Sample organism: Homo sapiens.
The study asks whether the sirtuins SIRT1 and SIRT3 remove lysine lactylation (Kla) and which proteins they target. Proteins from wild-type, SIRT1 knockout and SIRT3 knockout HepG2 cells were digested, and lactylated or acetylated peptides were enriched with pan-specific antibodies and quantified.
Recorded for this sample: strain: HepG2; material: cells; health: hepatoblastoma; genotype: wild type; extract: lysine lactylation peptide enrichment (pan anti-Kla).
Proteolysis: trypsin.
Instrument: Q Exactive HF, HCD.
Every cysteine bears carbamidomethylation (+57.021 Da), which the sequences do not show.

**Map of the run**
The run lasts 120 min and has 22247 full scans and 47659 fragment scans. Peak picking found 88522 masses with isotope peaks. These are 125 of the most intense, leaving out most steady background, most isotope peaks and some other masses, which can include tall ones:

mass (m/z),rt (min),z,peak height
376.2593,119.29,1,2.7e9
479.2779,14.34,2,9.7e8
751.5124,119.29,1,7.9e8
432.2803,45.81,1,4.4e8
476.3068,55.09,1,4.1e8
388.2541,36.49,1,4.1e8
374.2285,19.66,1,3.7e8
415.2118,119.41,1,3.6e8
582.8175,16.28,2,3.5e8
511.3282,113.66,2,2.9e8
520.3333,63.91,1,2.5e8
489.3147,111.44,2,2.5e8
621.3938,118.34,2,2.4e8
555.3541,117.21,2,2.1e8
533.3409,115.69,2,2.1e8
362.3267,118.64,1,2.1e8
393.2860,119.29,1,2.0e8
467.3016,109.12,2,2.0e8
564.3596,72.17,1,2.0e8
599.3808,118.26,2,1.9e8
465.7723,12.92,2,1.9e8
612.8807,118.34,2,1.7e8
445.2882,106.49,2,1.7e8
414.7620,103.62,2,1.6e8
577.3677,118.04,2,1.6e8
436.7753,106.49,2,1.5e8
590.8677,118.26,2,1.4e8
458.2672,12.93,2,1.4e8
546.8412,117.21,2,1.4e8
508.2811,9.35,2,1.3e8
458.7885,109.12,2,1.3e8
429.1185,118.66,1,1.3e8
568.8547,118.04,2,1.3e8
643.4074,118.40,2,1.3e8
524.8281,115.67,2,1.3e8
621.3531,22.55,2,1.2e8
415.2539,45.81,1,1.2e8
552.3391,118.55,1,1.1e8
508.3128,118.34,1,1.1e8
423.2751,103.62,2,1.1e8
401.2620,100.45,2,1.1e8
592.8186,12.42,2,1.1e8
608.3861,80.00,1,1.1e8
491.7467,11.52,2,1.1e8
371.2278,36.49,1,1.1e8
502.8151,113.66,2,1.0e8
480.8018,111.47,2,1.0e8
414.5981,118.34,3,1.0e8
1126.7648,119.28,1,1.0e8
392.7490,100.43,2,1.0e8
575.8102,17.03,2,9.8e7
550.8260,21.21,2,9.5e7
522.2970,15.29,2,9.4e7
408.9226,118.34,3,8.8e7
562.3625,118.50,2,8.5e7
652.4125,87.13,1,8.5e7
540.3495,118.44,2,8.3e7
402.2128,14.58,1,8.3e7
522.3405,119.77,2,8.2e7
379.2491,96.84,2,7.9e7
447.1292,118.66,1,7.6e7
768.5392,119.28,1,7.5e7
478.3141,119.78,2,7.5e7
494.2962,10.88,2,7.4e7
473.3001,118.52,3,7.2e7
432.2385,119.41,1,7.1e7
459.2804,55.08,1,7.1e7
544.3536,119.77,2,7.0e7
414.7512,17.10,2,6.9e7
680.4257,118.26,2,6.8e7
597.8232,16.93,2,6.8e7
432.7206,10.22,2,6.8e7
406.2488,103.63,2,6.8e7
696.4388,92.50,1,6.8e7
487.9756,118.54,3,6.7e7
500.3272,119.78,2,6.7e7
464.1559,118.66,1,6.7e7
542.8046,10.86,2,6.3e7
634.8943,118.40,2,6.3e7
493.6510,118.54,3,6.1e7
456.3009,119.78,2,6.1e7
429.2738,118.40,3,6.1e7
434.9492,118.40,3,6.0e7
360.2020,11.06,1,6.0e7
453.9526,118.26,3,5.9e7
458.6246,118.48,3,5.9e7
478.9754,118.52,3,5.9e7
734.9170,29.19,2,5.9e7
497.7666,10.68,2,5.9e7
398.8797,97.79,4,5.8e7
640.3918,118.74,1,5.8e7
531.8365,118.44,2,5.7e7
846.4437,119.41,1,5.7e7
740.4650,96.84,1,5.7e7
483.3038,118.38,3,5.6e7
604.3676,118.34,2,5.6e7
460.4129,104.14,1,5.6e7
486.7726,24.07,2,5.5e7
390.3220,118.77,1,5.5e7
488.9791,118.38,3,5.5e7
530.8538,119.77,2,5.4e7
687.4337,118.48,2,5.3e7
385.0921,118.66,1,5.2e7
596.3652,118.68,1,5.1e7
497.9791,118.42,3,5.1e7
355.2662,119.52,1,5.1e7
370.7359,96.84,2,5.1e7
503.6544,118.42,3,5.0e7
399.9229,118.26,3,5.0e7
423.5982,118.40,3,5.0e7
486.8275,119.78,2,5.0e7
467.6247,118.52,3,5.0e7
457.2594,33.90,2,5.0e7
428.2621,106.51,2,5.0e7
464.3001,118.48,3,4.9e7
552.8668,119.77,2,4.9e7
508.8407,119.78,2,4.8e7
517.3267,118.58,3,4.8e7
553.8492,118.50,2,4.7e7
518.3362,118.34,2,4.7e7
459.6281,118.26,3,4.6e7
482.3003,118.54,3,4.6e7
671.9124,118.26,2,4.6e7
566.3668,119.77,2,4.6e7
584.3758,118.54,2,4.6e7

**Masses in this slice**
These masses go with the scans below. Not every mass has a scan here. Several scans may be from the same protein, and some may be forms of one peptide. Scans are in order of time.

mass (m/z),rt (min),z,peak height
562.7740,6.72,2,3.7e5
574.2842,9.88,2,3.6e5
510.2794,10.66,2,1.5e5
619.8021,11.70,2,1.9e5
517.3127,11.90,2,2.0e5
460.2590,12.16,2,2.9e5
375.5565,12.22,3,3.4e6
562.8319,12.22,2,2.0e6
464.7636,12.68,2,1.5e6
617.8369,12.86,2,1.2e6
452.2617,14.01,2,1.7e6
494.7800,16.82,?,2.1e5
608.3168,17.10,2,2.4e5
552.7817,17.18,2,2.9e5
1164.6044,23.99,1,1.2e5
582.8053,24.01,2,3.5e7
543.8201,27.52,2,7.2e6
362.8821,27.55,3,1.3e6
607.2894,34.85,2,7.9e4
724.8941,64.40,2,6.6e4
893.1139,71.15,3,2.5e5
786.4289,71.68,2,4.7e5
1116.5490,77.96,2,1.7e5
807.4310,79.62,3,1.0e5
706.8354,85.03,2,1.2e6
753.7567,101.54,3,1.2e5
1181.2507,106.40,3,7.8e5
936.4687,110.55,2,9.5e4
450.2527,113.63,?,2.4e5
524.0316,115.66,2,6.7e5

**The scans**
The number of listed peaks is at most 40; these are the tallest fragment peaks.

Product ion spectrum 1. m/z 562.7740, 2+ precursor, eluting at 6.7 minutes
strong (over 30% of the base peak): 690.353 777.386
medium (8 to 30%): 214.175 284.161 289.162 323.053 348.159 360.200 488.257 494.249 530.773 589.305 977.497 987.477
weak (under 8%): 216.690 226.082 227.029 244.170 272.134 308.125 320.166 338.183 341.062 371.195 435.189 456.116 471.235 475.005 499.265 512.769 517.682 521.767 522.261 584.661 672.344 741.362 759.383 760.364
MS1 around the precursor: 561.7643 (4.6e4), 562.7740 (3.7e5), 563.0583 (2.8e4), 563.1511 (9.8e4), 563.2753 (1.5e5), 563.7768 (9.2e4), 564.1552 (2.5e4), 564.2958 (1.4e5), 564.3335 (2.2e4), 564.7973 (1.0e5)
What each peak is: y2 289.162; y3 360.200; y4 488.257; y5 589.305; y6 690.353; y7 777.386; y8 977.497; b2 348.159; b3 435.189; y2-NH3 272.134; y4-NH3 471.235; y6-H2O 672.344; y7-NH3 760.364; b2-CH4SO 284.161; b3-CH4SO 371.195; a2 320.166; precursor-CH4SO²⁺ 530.773
ID: M(ox)K(lac)STTQANR, 0.90

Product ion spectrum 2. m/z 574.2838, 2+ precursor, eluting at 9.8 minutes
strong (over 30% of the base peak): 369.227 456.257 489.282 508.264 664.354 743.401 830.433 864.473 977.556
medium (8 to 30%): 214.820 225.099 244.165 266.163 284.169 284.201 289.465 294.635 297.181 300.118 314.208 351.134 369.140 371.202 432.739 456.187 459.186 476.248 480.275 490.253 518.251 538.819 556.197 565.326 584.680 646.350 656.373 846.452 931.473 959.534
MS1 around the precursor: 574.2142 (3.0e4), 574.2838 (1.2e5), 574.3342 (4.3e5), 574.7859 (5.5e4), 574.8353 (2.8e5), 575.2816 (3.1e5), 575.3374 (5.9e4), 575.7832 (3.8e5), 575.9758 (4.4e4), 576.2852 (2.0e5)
What each peak is: y3 369.227; y4 456.257; y5 656.373; y6 743.401; y7 830.433; y8 931.473; b3-H2O 300.118
ID: ESTSSK(lac)SPPR, 0.90

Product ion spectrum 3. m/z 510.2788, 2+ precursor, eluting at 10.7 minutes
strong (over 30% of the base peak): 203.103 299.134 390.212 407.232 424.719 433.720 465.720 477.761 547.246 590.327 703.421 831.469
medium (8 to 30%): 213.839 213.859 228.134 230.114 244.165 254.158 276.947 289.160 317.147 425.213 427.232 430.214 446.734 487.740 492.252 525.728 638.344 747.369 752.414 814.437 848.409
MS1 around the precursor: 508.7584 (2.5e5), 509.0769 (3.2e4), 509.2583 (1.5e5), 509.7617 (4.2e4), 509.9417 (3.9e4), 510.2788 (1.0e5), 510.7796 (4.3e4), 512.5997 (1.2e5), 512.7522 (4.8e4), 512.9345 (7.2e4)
What each peak is: y2 289.160; y3 390.212; y4 590.327; y5 703.421; y6 831.469; b3 317.147; y6-NH3 814.437; y6-H2O²⁺ 407.232; b3-H2O 299.134; int TQ 230.114
ID: STQLK(lac)TNR, 0.75

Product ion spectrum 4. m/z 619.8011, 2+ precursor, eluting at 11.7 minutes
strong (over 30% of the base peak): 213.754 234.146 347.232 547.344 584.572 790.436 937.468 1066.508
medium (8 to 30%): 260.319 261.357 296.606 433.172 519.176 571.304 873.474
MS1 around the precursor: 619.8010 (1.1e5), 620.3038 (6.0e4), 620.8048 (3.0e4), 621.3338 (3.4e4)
What each peak is: y2 234.146; y3 347.232; y4 547.344; y6 790.436; y7 937.468; y8 1066.508; y7-CH4SO 873.474
ID: TAEM(ox)NEK(lac)LSK, 0.90

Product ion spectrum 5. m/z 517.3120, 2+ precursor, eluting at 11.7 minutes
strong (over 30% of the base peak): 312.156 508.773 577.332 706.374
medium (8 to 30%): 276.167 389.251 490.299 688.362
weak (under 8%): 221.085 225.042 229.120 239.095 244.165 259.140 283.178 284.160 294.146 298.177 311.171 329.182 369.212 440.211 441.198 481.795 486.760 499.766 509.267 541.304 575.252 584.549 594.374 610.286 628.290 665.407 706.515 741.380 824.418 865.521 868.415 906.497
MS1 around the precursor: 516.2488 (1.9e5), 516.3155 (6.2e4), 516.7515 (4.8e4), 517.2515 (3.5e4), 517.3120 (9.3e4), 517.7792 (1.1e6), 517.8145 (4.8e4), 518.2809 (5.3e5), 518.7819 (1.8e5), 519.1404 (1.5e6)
What each peak is: y2 244.165; y5 594.374; y6 665.407; y7 865.521; y8²⁺ 481.795; b3 369.212
ID: APK(lac)APRPPK, 0.40

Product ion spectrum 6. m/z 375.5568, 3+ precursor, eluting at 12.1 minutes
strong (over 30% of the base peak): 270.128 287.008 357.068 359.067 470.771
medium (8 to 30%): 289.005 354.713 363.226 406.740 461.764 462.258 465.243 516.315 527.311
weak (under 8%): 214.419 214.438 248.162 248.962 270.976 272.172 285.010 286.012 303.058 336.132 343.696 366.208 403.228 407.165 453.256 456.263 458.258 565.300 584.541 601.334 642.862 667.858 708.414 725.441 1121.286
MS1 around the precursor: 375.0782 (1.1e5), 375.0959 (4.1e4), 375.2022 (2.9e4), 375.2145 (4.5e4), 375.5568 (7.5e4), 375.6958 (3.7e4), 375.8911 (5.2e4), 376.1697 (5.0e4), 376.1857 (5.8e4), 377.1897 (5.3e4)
What each peak is: y2 272.172; y5 725.441; y5²⁺ 363.226; y6²⁺ 406.740; y7²⁺ 470.771; y8²⁺ 527.311; y5-NH3 708.414; y5-NH3²⁺ 354.713; y7-H2O²⁺ 461.764; y7-NH3²⁺ 462.258
ID: ALQSPK(lac)RPR, 0.85

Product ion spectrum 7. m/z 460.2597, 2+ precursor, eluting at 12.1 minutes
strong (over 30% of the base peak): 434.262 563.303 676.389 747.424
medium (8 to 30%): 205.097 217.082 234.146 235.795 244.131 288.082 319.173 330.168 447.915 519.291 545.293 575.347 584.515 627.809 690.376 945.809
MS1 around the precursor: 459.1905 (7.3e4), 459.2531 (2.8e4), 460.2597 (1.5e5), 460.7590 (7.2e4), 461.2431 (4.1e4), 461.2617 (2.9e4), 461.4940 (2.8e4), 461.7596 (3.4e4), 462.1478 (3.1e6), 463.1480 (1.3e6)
What each peak is: y2 234.146; y3 434.262; y4 563.303; y5 676.389; y6 747.424; b3 244.131; y4-H2O 545.293; int EK(lac) 330.168
ID: TAALEK(lac)SK, 0.75

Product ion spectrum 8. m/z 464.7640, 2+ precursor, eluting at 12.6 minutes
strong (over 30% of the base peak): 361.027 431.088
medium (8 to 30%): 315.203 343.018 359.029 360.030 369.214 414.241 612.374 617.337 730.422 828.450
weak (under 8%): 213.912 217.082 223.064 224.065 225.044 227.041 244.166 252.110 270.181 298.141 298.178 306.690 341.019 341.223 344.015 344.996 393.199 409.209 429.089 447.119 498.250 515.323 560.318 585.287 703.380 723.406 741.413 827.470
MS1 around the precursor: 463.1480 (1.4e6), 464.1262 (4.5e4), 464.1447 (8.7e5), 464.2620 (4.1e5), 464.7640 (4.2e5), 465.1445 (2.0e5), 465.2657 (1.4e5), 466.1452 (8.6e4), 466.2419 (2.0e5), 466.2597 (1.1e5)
What each peak is: y2 244.166; y3 315.203; y4 515.323; y5 612.374; y5²⁺ 306.690; y6 741.413; y7 828.450; y3-NH3 298.178; y6-H2O 723.406; b3-H2O 298.141; int PK(lac)A 369.214
ID: VSEPK(lac)APK isolated at M+1, 0.90

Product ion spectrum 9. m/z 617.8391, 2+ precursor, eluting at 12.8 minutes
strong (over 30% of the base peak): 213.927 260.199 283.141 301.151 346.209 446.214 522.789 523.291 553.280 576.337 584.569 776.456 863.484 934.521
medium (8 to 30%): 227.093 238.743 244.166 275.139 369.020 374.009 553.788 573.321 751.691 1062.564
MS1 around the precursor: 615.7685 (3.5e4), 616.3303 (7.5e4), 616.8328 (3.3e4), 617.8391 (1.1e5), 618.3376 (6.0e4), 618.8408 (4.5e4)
What each peak is: y2 260.199; y5 576.337; y6 776.456; y7 863.484; y8 934.521; b3 301.151; y9-H2O²⁺ 522.789; b3-H2O 283.141; y9-H2O²⁺ M+1 523.291
ID: ATQASK(lac)STQLK, 0.90

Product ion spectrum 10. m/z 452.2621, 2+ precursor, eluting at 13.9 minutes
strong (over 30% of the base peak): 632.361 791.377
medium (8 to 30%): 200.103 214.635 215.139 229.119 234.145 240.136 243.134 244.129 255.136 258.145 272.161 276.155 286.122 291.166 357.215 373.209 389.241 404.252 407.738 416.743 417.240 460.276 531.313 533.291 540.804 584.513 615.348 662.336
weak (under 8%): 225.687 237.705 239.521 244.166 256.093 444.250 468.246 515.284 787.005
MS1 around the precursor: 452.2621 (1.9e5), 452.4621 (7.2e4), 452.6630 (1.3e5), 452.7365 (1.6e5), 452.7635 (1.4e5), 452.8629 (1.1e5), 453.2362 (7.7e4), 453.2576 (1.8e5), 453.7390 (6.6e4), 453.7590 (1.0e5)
What each peak is: y2 276.155; y3 389.241; y4 460.276; y5 531.313; y6 632.361; y7²⁺ 416.743; b2 272.161; b3 373.209; b4 444.250; b5 515.284; b5²⁺ 258.145; y7-H2O²⁺ 407.738; b2-NH3 255.136; a2 244.166; int LE-CO 215.139; int LE 243.134; int TAA 244.129; int TAAL 357.215
ID: AK(lac)TAALEK, 0.75

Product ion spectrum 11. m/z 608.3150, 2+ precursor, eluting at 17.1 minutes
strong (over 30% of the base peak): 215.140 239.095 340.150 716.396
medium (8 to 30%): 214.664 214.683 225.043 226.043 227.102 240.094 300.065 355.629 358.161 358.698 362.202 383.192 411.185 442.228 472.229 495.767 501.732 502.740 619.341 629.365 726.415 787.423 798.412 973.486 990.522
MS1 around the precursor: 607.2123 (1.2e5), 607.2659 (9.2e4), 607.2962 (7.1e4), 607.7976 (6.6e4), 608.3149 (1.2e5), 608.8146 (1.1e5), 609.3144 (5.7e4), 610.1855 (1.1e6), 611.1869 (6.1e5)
What each peak is: y3 362.202; y5 619.341; y6 716.396; y6²⁺ 358.698; y7 787.423; y9 973.486; b3 358.161; b3-H2O 340.150; b4-H2O 411.185; a2 215.140; int PGK(lac)S 442.228
ID: ELDAAPGK(lac)SQK, 0.90

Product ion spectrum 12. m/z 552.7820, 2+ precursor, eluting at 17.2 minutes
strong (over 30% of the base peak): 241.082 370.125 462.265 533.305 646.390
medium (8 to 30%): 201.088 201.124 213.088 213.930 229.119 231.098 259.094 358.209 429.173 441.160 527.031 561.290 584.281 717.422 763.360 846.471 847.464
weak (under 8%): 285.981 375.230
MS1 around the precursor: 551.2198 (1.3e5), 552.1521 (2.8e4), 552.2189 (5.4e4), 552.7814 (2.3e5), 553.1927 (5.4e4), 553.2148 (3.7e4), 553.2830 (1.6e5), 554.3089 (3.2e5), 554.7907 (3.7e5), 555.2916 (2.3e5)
What each peak is: y2 375.230; y3 462.265; y4 533.305; y5 646.390; y6 717.422; y7 846.471; b2 259.094; y2-NH3 358.209; b2-H2O 241.082; b3-H2O 370.125; b4-H2O 441.160; a2 231.098; int EA 201.088
ID: EEEALASK(lac)R, 0.75

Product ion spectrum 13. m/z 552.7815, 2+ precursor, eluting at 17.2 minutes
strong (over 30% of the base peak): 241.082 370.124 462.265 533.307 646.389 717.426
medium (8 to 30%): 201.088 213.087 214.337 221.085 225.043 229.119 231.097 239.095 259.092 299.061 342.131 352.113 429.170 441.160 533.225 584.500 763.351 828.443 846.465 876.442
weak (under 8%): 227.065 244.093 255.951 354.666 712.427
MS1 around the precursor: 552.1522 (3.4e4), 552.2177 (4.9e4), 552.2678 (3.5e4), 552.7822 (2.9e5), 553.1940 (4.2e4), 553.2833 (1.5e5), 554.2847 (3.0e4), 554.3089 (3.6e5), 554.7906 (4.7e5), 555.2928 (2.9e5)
What each peak is: y3 462.265; y4 533.307; y5 646.389; y6 717.426; y7 846.465; b2 259.092; b2-H2O 241.082; b3-H2O 370.124; b4-H2O 441.160; a2 231.097; int EA 201.088
ID: EEEALASK(lac)R, 0.75

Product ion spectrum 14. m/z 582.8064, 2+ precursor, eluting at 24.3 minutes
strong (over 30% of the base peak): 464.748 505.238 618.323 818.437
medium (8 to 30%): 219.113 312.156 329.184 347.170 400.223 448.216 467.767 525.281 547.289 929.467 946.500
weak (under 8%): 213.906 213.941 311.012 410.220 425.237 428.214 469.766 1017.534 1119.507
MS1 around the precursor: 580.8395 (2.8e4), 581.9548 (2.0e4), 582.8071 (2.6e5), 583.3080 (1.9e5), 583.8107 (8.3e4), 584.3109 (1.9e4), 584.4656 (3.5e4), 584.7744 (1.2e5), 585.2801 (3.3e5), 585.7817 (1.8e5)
What each peak is: y4 448.216; y5 505.238; y6 618.323; y7 818.437; y8 946.500; y9 1017.534; b2 219.113; b3 347.170; b4 547.289; y8-NH3 929.467; y8-H2O²⁺ 464.748; int QK(lac) 329.184; int AQK(lac) 400.223
ID: FAQK(lac)IGGSER, 0.90

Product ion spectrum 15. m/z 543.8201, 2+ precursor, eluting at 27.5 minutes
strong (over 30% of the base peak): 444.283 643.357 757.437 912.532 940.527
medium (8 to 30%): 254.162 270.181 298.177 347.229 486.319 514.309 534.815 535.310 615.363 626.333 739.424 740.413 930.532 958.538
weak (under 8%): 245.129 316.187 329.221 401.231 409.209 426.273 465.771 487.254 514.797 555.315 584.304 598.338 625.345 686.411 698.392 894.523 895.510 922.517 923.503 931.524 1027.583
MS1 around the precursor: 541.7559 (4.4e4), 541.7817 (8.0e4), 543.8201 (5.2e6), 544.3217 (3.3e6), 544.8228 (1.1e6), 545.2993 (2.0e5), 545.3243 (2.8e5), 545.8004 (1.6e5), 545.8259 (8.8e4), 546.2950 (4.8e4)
What each peak is: y2 347.229; y3 444.283; y5 686.411; y7 930.532; y7²⁺ 465.771; b2 254.162; b3 401.231; b4 514.309; b5 643.357; b6 740.413; b7 940.527; y2-H2O 329.221; y3-H2O 426.273; y4-H2O 555.315; b5-H2O 625.345; b5-NH3 626.333; b7-H2O 922.517; b7-NH3 923.503; a4 486.319; a5 615.363; a7 912.532; precursor-H2O²⁺ 534.815; precursor-NH3²⁺ 535.310; int PF 245.129; int PK(lac)-CO 270.181; int PK(lac) 298.177; int PFLE 487.254
ID: RPFLEPK(lac)K, 0.90

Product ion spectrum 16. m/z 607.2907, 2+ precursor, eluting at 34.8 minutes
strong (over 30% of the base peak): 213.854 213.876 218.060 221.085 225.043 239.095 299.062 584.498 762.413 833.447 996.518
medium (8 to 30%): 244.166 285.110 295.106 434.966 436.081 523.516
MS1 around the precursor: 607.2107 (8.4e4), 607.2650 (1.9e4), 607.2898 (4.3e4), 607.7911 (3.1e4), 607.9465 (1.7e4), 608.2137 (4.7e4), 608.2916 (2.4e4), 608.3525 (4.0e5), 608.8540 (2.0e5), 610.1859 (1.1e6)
What each peak is: y2 244.166; y6 762.413; y7 833.447; y8 996.518; b2 218.060
ID: GCYAK(lac)NFGPK, 0.40

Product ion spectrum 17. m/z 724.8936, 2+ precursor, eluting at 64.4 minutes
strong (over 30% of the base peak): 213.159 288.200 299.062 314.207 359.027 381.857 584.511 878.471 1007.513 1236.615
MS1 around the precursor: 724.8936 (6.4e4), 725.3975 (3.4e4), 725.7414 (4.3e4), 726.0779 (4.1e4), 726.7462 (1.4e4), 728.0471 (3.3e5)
What each peak is: y2 288.200; y6 878.471; y7 1007.513; y9 1236.615; b2 213.159; b3 314.207
ID: VLTQEDFQK(lac)IR, 0.75

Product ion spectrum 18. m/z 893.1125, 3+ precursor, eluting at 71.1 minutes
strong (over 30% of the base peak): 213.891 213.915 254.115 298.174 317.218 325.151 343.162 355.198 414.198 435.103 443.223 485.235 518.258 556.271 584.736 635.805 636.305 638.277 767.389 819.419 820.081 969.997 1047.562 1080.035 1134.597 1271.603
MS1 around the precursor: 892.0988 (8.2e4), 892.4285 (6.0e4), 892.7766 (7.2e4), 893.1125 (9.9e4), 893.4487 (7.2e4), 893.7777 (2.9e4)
What each peak is: y3 317.218; y10 1047.562; y11 1134.597; y20²⁺ 969.997; y22²⁺ 1080.035; y24³⁺ 819.419; b4 518.258
ID: YGPK(lac)GYGYGQGAGTLSTDKGESLGIK isolated at M+1, 0.40

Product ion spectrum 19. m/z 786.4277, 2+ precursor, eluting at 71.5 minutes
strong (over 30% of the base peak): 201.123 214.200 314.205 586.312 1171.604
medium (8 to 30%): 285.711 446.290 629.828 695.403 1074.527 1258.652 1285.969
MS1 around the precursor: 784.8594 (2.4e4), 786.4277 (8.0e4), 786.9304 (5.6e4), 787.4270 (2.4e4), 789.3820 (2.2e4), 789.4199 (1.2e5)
What each peak is: y3 446.290; y11 1171.604; y11²⁺ 586.312; y12 1258.652; y12²⁺ 629.828; b2 201.123; b3 314.205
ID: SILSPGGSCGPIK(lac)VK, 0.25

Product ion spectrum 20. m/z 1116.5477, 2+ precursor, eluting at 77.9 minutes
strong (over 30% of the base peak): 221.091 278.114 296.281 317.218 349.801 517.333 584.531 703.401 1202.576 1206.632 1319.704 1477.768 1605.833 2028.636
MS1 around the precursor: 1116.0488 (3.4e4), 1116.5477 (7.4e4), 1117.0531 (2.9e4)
What each peak is: y3 317.218; y5 517.333; y7 703.401; y11 1206.632; y12 1319.704; y14 1477.768; y16 1605.833; b2 221.091; b3 278.114
ID: GYGYGQGAGTLSTDK(lac)GESLGIK isolated at M+1, 0.40

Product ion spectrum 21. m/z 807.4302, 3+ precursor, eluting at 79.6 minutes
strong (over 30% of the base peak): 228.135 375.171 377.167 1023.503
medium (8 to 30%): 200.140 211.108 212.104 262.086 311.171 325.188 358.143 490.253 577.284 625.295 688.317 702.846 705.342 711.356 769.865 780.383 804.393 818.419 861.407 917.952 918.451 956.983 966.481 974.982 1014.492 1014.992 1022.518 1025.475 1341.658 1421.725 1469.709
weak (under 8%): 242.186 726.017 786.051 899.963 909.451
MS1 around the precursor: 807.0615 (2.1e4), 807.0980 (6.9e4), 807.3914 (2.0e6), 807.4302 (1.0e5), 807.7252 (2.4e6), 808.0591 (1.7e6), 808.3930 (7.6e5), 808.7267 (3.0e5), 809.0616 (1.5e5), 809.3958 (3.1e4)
What each peak is: -
ID: no reliable match

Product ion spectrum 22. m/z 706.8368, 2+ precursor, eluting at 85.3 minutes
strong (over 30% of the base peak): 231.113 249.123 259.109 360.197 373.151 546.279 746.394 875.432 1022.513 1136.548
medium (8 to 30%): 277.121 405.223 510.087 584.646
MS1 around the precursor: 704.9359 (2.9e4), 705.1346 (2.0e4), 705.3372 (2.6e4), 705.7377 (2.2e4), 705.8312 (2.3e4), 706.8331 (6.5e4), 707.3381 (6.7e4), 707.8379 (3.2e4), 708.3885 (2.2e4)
What each peak is: y3 360.197; y4 546.279; y5 746.394; y6 875.432; y7 1022.513; y8 1136.548; b2 277.121; b2-H2O 259.109; b3-H2O 373.151; a2 249.123
ID: EFNFEK(lac)WNAR, 0.90

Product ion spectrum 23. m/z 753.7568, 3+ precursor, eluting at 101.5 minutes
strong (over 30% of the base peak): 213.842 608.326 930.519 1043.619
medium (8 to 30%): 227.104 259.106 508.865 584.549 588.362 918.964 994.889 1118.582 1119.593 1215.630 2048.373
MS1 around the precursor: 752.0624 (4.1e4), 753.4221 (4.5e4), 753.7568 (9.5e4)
What each peak is: y10 1118.582; y11 1215.630; y11²⁺ 608.326; b8 930.519; b9 1043.619; y10 M+1 1119.593
ID: KPELVISYLPPGMASK(lac)INTK isolated at M+1, 0.30; or KPELVISYLPPGMASKINTK(lac) isolated at M+1, 0.10

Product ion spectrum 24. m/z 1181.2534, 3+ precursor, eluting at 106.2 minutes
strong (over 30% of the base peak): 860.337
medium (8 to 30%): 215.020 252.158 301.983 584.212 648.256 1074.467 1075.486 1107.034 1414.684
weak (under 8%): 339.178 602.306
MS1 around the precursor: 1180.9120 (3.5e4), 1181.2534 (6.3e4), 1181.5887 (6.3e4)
What each peak is: y5 648.256; y7 860.337; y9 1074.467; y12 1414.684; b5 602.306
ID: K(lac)INSSPNVNTTASGVEDLNIIQVTIPDDDNER isolated at M+1, 0.40

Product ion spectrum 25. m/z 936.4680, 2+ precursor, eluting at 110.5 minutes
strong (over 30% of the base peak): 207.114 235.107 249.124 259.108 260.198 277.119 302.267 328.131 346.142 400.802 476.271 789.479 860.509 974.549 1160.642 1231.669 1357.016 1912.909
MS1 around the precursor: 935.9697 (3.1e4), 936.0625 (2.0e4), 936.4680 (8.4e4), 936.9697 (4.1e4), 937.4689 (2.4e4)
What each peak is: y2 260.198; y4 476.271; y6 789.479; y7 860.509; y8 974.549; y9 1160.642; y10 1231.669; b2 277.119; b2-H2O 259.108; b3-H2O 346.142; a2 249.124; int FS-CO 207.114; int FS 235.107
ID: EFSFEAWNAK(lac)ITDLK isolated at M+1, 0.90

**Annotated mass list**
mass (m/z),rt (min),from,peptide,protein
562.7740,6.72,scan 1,M(ox)K(lac)STTQANR,GTF2I
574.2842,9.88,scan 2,ESTSSK(lac)SPPR,GTF2I
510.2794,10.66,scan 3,STQLK(lac)TNR (uncertain),"NCAPG, if the peptide is right"
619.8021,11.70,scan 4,TAEM(ox)NEK(lac)LSK,SMARCA5
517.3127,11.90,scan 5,APK(lac)APRPPK (only a guess),"SMARCA5, if the peptide is right"
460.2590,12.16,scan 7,TAALEK(lac)SK (uncertain),"NCAPG, if the peptide is right"
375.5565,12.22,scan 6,ALQSPK(lac)RPR,GTF2I
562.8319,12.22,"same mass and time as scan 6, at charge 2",ALQSPK(lac)RPR,GTF2I
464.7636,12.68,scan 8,VSEPK(lac)APK isolated at M+1,SMARCA5
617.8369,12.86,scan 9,ATQASK(lac)STQLK,NCAPG
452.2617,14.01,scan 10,AK(lac)TAALEK (uncertain),"NCAPG, if the peptide is right"
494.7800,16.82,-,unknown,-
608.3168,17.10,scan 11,ELDAAPGK(lac)SQK,SDAD1
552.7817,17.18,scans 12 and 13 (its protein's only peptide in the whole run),EEEALASK(lac)R (uncertain),"SMTN, if the peptide is right (rests on one peptide)"
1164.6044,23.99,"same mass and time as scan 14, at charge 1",FAQK(lac)IGGSER,CSRP1
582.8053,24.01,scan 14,FAQK(lac)IGGSER,CSRP1
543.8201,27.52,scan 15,RPFLEPK(lac)K,GTF2I
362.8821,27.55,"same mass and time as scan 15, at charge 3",RPFLEPK(lac)K,GTF2I
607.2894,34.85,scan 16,GCYAK(lac)NFGPK (only a guess),"CSRP1 (or a close relative), if the peptide is right"
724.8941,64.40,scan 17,VLTQEDFQK(lac)IR (uncertain),"SDAD1, if the peptide is right"
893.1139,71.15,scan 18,YGPK(lac)GYGYGQGAGTLSTDKGESLGIK isolated at M+1 (only a guess),"CSRP1, if the peptide is right"
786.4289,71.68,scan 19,SILSPGGSCGPIK(lac)VK (only a guess),"GTF2I, if the peptide is right"
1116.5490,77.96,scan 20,GYGYGQGAGTLSTDK(lac)GESLGIK isolated at M+1 (only a guess),"CSRP1, if the peptide is right"
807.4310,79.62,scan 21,unknown,-
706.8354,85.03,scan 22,EFNFEK(lac)WNAR,GTF2I
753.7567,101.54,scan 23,KPELVISYLPPGMASK(lac)INTK isolated at M+1 (only a guess),"GTF2I, if the peptide is right"
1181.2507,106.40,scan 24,K(lac)INSSPNVNTTASGVEDLNIIQVTIPDDDNER isolated at M+1 (only a guess),"GTF2I, if the peptide is right"
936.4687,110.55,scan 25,EFSFEAWNAK(lac)ITDLK isolated at M+1,GTF2I
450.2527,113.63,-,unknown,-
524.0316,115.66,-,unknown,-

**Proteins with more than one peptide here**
- Scans 1, 2, 6, 15, 22 and 25: 6 peptides of General transcription factor II-I (GTF2I, P78347). These scans cover residues 93-101, 186-193, 348-357, 665-673, 720-734 and 817-826 of its 998 residues. Scans 19, 23 and 24 may belong here too.
- Scans 4 and 8: 2 peptides of SWI/SNF-related matrix-associated actin-dependent regulator of chromatin subfamily A member 5 (SMARCA5, O60264). These scans cover residues 685-694 and 754-761 of its 1052 residues. Scan 5 may belong here too.